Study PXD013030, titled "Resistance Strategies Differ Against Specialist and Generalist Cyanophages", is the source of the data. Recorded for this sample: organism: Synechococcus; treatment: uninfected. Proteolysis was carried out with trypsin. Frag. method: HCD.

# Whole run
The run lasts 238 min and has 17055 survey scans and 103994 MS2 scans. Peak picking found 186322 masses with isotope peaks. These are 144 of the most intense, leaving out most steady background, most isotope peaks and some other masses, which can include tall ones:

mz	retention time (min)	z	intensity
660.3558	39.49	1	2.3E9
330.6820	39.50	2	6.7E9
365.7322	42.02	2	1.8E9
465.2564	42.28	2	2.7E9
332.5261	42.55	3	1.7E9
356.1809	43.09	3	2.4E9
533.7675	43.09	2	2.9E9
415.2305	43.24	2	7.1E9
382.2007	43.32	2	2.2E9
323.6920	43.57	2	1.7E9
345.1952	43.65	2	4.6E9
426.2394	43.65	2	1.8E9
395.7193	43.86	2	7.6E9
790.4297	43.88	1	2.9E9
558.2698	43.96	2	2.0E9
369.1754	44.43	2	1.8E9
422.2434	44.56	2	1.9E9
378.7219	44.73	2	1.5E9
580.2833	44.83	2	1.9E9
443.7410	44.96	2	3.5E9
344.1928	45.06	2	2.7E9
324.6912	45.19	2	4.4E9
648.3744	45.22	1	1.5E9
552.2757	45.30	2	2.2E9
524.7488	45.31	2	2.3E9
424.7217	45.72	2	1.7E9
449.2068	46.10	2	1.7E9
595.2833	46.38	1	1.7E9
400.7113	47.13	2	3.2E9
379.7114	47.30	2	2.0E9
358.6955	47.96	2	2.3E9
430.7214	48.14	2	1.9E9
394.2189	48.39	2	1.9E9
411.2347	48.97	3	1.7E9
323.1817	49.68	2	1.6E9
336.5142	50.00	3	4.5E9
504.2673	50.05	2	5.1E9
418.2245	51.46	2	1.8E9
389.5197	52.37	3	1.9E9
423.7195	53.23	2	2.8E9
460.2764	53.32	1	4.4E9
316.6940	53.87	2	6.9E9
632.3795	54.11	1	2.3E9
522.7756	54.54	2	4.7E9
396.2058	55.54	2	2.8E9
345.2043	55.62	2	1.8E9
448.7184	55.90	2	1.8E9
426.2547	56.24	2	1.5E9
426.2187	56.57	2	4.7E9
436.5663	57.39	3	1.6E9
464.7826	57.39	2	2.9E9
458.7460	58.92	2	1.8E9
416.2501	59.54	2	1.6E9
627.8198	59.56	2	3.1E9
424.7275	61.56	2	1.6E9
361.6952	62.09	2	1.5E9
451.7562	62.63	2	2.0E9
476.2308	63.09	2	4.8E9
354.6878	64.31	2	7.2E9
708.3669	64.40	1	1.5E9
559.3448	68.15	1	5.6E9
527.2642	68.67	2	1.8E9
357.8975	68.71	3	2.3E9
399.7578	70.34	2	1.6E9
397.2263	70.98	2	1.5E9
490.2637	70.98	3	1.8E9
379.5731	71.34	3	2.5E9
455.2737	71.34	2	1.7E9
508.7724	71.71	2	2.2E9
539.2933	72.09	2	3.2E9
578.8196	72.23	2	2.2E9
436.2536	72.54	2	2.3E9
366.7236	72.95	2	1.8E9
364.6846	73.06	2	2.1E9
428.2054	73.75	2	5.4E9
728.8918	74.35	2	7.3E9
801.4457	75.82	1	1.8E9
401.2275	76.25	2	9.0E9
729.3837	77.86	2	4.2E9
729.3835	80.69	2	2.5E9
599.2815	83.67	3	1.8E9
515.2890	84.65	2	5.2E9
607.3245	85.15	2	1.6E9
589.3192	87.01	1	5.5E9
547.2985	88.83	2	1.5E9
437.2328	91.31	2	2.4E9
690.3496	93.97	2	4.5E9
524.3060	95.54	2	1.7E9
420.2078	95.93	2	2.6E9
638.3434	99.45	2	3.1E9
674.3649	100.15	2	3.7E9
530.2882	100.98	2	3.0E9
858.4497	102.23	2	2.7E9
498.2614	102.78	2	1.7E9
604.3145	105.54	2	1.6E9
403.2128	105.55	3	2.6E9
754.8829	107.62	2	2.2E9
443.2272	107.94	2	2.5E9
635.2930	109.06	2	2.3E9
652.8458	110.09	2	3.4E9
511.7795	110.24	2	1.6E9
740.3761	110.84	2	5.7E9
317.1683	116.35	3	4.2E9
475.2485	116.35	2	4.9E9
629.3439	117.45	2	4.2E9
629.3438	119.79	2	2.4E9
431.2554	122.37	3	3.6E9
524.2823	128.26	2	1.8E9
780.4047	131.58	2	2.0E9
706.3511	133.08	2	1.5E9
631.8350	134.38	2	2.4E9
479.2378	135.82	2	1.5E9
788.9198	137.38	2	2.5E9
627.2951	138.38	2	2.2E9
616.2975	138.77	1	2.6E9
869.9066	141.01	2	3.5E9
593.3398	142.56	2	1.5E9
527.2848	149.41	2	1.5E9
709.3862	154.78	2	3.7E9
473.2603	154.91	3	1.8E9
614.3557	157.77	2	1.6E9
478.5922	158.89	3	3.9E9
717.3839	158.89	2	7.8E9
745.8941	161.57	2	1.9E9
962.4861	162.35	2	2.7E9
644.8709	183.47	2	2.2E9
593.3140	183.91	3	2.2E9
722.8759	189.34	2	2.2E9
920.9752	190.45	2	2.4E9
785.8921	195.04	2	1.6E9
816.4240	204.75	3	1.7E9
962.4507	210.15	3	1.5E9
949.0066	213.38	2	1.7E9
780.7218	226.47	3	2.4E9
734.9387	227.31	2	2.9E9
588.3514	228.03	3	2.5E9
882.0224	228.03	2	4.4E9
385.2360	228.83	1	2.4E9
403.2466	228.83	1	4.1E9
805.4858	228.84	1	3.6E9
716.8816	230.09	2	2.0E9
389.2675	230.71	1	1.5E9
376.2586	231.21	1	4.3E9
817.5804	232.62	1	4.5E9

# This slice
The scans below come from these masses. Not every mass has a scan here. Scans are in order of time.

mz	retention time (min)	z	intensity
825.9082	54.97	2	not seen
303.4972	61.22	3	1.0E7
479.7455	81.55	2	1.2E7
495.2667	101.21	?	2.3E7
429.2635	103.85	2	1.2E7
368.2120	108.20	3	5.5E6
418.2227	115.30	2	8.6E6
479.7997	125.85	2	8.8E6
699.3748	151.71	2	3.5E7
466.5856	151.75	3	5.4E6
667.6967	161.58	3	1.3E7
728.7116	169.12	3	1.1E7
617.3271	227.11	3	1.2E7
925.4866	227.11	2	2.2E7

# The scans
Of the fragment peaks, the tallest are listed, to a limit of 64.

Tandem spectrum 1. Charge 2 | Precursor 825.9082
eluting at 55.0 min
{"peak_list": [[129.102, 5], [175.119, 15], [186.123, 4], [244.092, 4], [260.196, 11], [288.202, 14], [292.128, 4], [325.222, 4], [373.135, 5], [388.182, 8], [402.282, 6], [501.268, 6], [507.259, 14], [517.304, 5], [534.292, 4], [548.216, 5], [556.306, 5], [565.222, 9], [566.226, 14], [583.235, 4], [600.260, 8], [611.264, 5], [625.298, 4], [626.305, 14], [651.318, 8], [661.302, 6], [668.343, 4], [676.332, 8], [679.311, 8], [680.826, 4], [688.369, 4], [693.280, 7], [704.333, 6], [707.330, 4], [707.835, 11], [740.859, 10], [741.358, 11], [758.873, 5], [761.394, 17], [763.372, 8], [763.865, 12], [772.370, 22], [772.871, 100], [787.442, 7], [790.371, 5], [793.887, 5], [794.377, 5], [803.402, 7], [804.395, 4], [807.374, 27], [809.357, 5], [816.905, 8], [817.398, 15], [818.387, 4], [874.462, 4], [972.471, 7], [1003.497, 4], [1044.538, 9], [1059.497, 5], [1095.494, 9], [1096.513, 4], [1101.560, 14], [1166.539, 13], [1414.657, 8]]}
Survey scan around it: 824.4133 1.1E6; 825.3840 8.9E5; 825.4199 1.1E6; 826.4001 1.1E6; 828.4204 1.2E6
ID: AVEK(+57.02)ANSFDDDKVR (0.70) / another sequence or form (0.30)
Matched peaks: y1 at 175.119, precursor-NH3 2+ at 817.398, y10 at 1166.539, y12 2+ isotope at 741.358, y12 2+ at 740.859, y9 at 1095.494, precursor-H2O 2+ at 816.905, y11 2+ at 676.332, y3 at 402.282, b5 at 556.306, y4 at 517.304

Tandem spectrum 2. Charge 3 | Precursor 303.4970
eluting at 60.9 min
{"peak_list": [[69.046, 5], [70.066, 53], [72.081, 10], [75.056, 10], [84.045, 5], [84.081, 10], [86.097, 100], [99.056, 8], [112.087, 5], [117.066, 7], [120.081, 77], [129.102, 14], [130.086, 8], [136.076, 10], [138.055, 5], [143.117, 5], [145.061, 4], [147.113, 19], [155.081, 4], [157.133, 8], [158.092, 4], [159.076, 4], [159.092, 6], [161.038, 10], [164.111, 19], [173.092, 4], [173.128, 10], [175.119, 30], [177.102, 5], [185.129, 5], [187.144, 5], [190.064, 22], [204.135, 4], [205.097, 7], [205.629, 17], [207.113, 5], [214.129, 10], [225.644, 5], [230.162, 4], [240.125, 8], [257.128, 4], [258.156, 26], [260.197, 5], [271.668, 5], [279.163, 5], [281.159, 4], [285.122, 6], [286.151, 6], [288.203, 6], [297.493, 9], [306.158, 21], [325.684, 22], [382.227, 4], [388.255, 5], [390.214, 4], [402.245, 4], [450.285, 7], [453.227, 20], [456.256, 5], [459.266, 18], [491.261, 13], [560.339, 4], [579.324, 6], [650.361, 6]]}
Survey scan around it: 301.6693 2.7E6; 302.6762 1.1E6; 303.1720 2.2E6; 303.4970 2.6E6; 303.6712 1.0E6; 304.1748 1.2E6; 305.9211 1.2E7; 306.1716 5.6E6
ID: RTPTFMR (0.90)
Matched peaks: imm F at 120.081, imm P at 70.066, y1 at 175.119, b2 at 258.156, y2 at 306.158, y3 at 453.227, precursor-H2O 3+ at 297.493, b4 at 456.256, imm R-NH3 at 112.087, y1-NH3 at 158.092, a2 at 230.162

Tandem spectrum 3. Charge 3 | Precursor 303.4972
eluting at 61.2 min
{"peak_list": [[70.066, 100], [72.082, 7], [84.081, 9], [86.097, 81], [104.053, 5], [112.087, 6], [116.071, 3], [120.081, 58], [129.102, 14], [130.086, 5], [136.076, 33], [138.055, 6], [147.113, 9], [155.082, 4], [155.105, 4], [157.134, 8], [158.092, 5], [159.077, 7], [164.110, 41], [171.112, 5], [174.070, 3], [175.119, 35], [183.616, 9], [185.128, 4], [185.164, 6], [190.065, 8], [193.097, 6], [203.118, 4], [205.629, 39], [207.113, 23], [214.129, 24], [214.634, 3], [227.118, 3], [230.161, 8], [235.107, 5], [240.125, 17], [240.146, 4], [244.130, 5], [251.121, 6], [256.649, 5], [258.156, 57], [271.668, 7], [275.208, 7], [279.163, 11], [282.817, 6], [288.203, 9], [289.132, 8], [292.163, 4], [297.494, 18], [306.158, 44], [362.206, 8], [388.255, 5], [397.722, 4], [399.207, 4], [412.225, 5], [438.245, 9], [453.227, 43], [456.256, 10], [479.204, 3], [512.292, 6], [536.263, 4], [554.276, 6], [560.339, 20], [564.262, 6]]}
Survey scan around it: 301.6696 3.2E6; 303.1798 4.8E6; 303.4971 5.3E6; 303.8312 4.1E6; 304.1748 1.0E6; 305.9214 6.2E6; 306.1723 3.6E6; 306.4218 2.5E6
The same precursor as scan 2 and at about the same time. Recurring here: that scan's b2, b4, y1, y2 and y3.
ID: RTPTFMR (0.99)
Matched peaks: imm P at 70.066, imm F at 120.081, b2 at 258.156, y2 at 306.158, y3 at 453.227, y1 at 175.119, precursor-H2O 3+ at 297.494, b4 at 456.256, b4-H2O at 438.245, a2 at 230.161, y2-NH3 at 289.132, imm R-NH3 at 112.087, y4 at 554.276, imm M at 104.053, y1-NH3 at 158.092, y4-H2O at 536.263, b2-H2O at 240.146, y3 2+ at 227.118

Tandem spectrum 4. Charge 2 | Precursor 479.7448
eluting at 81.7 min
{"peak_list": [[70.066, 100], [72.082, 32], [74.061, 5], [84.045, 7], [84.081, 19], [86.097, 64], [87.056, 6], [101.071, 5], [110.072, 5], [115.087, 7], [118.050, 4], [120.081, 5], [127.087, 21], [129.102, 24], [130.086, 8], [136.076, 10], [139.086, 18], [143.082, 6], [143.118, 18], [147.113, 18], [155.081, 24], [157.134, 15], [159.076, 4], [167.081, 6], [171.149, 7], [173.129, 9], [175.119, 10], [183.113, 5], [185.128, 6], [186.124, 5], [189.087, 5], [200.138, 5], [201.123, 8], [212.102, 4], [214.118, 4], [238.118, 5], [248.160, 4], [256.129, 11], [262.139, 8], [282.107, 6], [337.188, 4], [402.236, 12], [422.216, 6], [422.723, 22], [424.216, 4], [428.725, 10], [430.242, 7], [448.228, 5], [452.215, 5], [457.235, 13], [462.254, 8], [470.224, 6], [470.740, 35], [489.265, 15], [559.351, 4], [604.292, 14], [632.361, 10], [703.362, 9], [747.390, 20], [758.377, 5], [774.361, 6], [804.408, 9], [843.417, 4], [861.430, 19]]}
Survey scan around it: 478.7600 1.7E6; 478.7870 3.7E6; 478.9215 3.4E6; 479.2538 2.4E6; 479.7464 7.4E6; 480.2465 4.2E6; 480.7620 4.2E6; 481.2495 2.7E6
ID: PGTVDSPGTK (0.99)
Matched peaks: imm P at 70.066, precursor-H2O 2+ at 470.740, imm V at 72.082, y1-H2O at 129.102, b2 at 155.081, a2 at 127.087, y9 at 861.430, imm K-NH3 at 84.081, y1 at 147.113, y5 at 489.265, y6 at 604.292, y4 at 402.236, b3 at 256.129, internal-TV-CO at 173.129, y7 at 703.362, y8 at 804.408, y1-NH3 at 130.086, internal-TV at 201.123, y9-H2O 2+ at 422.216, b5 at 470.224, imm T at 74.061, b5-H2O at 452.215, internal-TV-H2O at 183.113, b3-H2O at 238.118, internal-GT at 159.076, b4-H2O at 337.188, y9-H2O at 843.417, y2 at 248.160

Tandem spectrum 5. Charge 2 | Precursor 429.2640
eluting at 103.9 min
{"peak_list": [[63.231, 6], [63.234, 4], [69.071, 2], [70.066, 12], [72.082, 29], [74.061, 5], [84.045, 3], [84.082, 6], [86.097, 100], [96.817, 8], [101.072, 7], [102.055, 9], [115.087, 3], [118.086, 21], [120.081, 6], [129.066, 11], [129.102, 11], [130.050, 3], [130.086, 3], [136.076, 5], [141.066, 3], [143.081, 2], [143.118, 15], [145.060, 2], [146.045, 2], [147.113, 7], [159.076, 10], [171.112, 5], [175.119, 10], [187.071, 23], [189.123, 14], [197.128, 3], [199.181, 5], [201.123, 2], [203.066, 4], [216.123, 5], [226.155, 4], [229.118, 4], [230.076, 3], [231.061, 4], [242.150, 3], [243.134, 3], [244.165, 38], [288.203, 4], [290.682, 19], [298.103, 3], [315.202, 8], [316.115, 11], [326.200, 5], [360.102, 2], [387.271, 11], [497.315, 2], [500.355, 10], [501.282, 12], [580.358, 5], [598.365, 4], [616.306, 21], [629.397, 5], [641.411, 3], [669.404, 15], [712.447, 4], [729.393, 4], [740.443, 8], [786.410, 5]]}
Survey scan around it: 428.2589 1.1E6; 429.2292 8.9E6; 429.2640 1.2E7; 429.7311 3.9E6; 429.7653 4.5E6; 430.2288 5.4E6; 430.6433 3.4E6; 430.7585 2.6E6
ID: RINITAAV (0.95)
Matched peaks: imm L/I at 86.097, imm V at 72.082, y1 at 118.086, b5-H2O 2+ at 290.682, b6 at 669.404, y2 at 189.123, b7 at 740.443, b6-H2O 2+ at 326.200, y2-H2O at 171.112, b5-H2O at 580.358, imm T at 74.061, b5 at 598.365, a7 at 712.447, a6 at 641.411, b4 at 497.315
Probable second peptide in the scan: AGIDWAPK (2+), giving b2 at 129.066, y1 at 147.113, b3 at 242.150, y2 at 244.165, y3 at 315.202, y4 at 501.282, y5 at 616.306, y6 at 729.393, y7 at 786.410

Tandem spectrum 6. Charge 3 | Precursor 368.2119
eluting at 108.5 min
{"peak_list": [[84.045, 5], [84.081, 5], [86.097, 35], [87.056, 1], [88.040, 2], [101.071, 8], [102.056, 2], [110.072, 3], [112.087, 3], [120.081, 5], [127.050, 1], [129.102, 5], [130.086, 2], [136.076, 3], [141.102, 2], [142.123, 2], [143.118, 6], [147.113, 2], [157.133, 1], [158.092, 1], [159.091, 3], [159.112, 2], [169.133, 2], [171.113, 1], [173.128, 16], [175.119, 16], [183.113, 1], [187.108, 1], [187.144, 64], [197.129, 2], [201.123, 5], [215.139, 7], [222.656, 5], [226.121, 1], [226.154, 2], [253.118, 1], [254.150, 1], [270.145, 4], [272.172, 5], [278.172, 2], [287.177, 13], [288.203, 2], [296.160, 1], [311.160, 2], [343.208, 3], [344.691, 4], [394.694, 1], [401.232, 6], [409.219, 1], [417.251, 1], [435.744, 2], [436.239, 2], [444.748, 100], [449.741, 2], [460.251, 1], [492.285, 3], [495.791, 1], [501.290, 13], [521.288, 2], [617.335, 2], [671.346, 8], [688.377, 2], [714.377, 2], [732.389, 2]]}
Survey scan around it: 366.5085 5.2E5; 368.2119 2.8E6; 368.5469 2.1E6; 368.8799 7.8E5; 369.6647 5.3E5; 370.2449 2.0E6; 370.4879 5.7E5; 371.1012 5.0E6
ID: TLSIDELRR (0.99)
Matched peaks: y7 2+ at 444.748, a2 at 187.144, imm L/I at 86.097, internal-LS-CO at 173.128, y1 at 175.119, y8 2+ at 501.290, y4 2+ at 287.177, y5-NH3 at 671.346, b2 at 215.139, y6 2+ at 401.232, y3 2+ at 222.656, internal-LS at 201.123, imm E-H2O at 84.045, y5 2+ at 344.691, imm R-NH3 at 112.087, y8-H2O 2+ at 492.285, y5 at 688.377, y7-H2O 2+ at 435.744, y4-H2O 2+ at 278.172, b2-H2O at 197.129, imm D at 88.040, imm E at 102.056, y7-NH3 2+ at 436.239, y1-NH3 at 158.092, internal-LS-H2O at 183.113

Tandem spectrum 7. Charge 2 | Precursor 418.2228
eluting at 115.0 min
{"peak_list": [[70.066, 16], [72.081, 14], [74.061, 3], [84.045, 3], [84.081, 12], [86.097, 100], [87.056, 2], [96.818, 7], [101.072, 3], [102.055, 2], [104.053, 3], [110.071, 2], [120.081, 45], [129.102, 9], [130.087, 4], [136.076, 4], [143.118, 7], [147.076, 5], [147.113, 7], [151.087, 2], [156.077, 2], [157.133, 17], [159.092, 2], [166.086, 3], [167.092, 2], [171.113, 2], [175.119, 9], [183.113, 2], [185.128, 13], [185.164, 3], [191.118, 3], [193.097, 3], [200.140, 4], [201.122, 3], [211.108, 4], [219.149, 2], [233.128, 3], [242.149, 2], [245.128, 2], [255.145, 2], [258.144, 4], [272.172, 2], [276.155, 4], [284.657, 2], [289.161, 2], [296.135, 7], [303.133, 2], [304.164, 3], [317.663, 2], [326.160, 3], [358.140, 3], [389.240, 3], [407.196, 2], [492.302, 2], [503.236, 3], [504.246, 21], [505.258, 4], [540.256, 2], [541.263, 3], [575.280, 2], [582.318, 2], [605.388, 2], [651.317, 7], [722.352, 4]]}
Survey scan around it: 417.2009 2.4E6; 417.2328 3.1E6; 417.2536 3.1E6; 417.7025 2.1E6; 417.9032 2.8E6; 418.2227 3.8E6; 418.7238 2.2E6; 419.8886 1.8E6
ID: LAFPMEK (0.99)
Matched peaks: imm L/I at 86.097, imm F at 120.081, y4 at 504.246, a2 at 157.133, imm P at 70.066, b2 at 185.128, imm K-NH3 at 84.081, y1-H2O at 129.102, y5 at 651.317, y1 at 147.113, y2-H2O at 258.144, y2 at 276.155, y1-NH3 at 130.087, y6 at 722.352, internal-PME at 358.140, y5 2+ at 326.160, imm E-H2O at 84.045, imm M at 104.053, imm E at 102.055, y3 at 407.196, internal-FP at 245.128

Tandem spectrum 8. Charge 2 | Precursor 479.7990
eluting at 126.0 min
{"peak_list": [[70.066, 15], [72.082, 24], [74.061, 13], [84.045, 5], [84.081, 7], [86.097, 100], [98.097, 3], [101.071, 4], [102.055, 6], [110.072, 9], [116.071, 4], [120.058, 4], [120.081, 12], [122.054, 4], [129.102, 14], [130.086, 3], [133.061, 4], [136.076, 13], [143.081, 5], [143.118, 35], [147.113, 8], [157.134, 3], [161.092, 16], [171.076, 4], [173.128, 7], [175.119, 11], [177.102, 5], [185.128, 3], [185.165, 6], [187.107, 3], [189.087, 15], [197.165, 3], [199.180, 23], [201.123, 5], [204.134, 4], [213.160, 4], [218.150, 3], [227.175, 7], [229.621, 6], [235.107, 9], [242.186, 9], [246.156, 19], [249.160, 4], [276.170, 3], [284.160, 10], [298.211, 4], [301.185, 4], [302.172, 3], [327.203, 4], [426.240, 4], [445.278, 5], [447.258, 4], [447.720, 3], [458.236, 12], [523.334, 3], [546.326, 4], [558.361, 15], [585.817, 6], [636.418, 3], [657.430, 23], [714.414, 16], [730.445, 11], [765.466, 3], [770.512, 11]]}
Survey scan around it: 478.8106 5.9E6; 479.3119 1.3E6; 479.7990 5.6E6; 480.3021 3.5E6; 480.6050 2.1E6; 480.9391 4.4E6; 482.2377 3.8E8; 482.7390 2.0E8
ID: TSIVLNLAK (0.99)
Matched peaks: imm L/I at 86.097, imm V at 72.082, y6 at 657.430, a2 at 161.092, y5 at 558.361, b2 at 189.087, y1-H2O at 129.102, a1 at 74.061, y7 at 770.512, b3-H2O at 284.160, y1 at 147.113, imm K-NH3 at 84.081, internal-IV-CO at 185.165, y2-NH3 at 201.123, y4 at 445.278, internal-IV at 213.160, internal-VLN at 327.203, b2-H2O at 171.076, y1-NH3 at 130.086, internal-LA at 185.128, y2 at 218.150, b3 at 302.172, internal-LA-CO at 157.134
Probable second peptide in the scan: LIALVGSVGK (2+), giving y2 at 204.134, b2 at 227.175, b3 at 298.211, y5 at 447.258, y6 at 546.326, y8 at 730.445

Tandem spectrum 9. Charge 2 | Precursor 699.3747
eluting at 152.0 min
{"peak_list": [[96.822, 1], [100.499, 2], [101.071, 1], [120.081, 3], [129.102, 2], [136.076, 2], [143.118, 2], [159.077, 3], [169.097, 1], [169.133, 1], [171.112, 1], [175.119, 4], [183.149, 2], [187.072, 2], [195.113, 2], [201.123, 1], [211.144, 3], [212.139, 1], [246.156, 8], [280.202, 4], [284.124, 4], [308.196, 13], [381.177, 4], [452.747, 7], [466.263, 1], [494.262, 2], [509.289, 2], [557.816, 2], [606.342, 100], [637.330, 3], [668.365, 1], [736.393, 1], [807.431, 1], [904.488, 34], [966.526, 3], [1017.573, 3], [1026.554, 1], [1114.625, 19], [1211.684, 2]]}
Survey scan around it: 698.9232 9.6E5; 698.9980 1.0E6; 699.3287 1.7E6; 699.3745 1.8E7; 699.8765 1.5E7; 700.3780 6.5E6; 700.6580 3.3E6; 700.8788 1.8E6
ID: DAPPLPAVYVEAR (0.99)
Matched peaks: y11 2+ at 606.342, y8 at 904.488, y10 at 1114.625, internal-PPL at 308.196, y2 at 246.156, y8 2+ at 452.747, b3 at 284.124, y1 at 175.119, b4 at 381.177, y9 at 1017.573, a2 at 159.077, internal-PL at 211.144, y5 at 637.330, imm Y at 136.076, internal-PP at 195.113, b5 at 494.262, b2 at 187.072, y10 2+ at 557.816, internal-PL-CO at 183.149, y9 2+ at 509.289, y11 at 1211.684, internal-AV-CO at 143.118, internal-AP at 169.097, y6 at 736.393, y7 at 807.431, a5 at 466.263, internal-AV at 171.112

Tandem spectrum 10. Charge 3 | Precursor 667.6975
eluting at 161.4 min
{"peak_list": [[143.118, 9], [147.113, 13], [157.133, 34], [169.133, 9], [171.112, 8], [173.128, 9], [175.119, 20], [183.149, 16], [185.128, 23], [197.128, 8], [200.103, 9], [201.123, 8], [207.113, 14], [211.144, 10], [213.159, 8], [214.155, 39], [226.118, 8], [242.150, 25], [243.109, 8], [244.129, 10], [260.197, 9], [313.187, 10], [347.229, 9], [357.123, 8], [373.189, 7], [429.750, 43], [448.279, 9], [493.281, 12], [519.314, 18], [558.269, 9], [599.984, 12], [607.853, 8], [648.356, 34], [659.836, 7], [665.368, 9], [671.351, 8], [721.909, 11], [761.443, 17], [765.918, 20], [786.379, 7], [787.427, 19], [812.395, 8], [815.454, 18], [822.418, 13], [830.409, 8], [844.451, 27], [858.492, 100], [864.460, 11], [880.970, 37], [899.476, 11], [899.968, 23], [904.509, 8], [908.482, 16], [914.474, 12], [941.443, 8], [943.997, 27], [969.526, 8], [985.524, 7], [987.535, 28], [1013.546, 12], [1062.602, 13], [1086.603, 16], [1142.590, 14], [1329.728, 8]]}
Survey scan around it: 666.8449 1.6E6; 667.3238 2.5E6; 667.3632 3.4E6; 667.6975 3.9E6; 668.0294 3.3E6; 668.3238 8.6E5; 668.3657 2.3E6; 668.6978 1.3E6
ID: LAQNMLDKVEPLEATSLK selected as M+1 (0.99)
Matched peaks: y8 at 858.492, y8 2+ at 429.750, a2 at 157.133, y6 at 648.356, y9 at 987.535, y17 2+ at 943.997, y15 2+ at 844.451, b2 at 185.128, y16-NH3 2+ at 899.968, y14 2+ at 787.427, y5 at 519.314, y7 at 761.443, y16 2+ at 908.482, internal-PL-CO at 183.149, y10 at 1086.603, b10 at 1142.590, y1 at 147.113, b8 at 914.474, b9 at 1013.546, y13 2+ at 721.909, y16-H2O 2+ at 899.476, internal-DK at 244.129, internal-PL at 211.144, b3 at 313.187, y3 at 347.229, b5 at 558.269, y4 at 448.279, y12 2+ at 665.368, y2 at 260.197, internal-AQ at 200.103, internal-SL-CO at 173.128, y11 2+ at 607.853, internal-QN at 243.109, internal-SL at 201.123, y9-H2O at 969.526, y12 at 1329.728, b6 at 671.351, b7 at 786.379

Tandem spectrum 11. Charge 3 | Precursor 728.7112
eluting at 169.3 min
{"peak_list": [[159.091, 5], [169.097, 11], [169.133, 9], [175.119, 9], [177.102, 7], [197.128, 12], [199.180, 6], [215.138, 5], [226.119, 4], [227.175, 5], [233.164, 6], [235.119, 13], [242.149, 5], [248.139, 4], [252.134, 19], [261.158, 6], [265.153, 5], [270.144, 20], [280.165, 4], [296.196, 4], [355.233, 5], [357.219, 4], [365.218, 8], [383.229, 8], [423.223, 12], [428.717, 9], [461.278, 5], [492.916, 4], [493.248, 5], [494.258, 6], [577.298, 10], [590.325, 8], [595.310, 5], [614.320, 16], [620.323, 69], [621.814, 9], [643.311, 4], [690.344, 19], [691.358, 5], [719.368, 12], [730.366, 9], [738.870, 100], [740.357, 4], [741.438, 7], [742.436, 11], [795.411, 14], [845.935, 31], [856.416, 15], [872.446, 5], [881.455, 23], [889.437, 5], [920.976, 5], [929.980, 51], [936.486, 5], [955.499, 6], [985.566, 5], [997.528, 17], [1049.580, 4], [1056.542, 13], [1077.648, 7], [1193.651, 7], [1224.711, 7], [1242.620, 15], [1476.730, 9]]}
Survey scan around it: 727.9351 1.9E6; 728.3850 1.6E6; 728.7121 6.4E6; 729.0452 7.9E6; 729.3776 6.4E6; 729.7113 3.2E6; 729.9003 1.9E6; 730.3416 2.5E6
ID: (-17.03)-QTLPATLPHWTVHEQSISR (0.99)
Matched peaks: y12 2+ at 738.870, y16 3+ at 620.323, y16 2+ at 929.980, y14 2+ at 845.935, y15 2+ at 881.455, internal-PAT at 270.144, internal-PAT-H2O at 252.134, y11 2+ at 690.344, y10 at 1242.620, y13 2+ at 795.411, y9 at 1056.542, internal-PH at 235.119, y6 at 719.368, internal-TL-H2O at 197.128, b4 at 423.223, internal-PA at 169.097, b6-H2O at 577.298, y10 2+ at 621.814, y12 at 1476.730, y1 at 175.119, y7 2+ at 428.717, y5 at 590.325, internal-TLPA at 383.229, b5 at 494.258, y8 at 955.499, y16-H2O 2+ at 920.976, internal-TL at 215.138, b6 at 595.310, y15-H2O 2+ at 872.446, b7-NH3 at 691.358, imm W at 159.091

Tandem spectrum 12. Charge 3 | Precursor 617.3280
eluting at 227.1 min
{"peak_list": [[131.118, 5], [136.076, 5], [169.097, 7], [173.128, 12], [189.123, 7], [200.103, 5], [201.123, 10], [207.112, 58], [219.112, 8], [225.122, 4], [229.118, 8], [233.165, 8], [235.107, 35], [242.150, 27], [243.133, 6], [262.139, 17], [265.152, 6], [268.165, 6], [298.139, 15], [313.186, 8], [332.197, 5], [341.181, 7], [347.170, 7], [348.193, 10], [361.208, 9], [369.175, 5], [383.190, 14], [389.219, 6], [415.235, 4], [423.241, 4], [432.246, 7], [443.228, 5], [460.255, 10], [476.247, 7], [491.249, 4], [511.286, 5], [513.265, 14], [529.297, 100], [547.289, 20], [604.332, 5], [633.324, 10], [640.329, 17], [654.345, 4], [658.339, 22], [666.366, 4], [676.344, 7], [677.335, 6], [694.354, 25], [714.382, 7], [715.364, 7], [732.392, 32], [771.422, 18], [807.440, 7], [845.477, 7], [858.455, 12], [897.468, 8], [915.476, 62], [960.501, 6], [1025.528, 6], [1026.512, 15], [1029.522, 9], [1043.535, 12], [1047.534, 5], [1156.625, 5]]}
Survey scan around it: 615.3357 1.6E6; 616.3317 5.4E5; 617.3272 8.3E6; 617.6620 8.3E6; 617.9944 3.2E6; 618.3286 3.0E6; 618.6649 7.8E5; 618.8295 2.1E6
ID: SFLQAFIQGSLEPAVDK (0.99)
Matched peaks: y5 at 529.297, y9 at 915.476, a2 at 207.112, b2 at 235.107, internal-LQ at 242.150, b6 at 694.354, y6 at 658.339, b5 at 547.289, y7 at 771.422, y6-H2O at 640.329, y2 at 262.139, internal-EPA at 298.139, y10-NH3 at 1026.512, y10-H2O 2+ at 513.265, internal-PAVD at 383.190, internal-SL-CO at 173.128, y8 at 858.455, y10 at 1043.535, b3 at 348.193, internal-SL at 201.123, internal-FLQA at 460.255, y3 at 361.208, y9-H2O at 897.468, internal-LQA at 313.186, internal-AF at 219.112, b6-H2O at 676.344, b4 at 476.247, y4 at 432.246, b7 at 807.440, internal-PA at 169.097, internal-QAF at 347.170, internal-PAV at 268.165, y5 2+ at 265.152, y10-H2O at 1025.528, internal-FLQ at 389.219, b6-NH3 at 677.335, internal-LE at 243.133, internal-QA at 200.103, y5-H2O at 511.286, internal-AFI at 332.197, y11 at 1156.625, internal-LE-H2O at 225.122

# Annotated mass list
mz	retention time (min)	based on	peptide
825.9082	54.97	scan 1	AVEK(+57.02)ANSFDDDKVR (uncertain)
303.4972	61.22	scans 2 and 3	RTPTFMR
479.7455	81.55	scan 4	PGTVDSPGTK
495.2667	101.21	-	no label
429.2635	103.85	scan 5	RINITAAV
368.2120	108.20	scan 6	TLSIDELRR
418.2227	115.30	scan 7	LAFPMEK
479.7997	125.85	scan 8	TSIVLNLAK
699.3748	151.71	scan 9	DAPPLPAVYVEAR
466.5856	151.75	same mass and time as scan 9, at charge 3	DAPPLPAVYVEAR
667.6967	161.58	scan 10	LAQNMLDKVEPLEATSLK selected as M+1
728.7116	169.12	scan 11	(-17.03)-QTLPATLPHWTVHEQSISR
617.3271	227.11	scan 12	SFLQAFIQGSLEPAVDK
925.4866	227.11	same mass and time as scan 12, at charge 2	SFLQAFIQGSLEPAVDK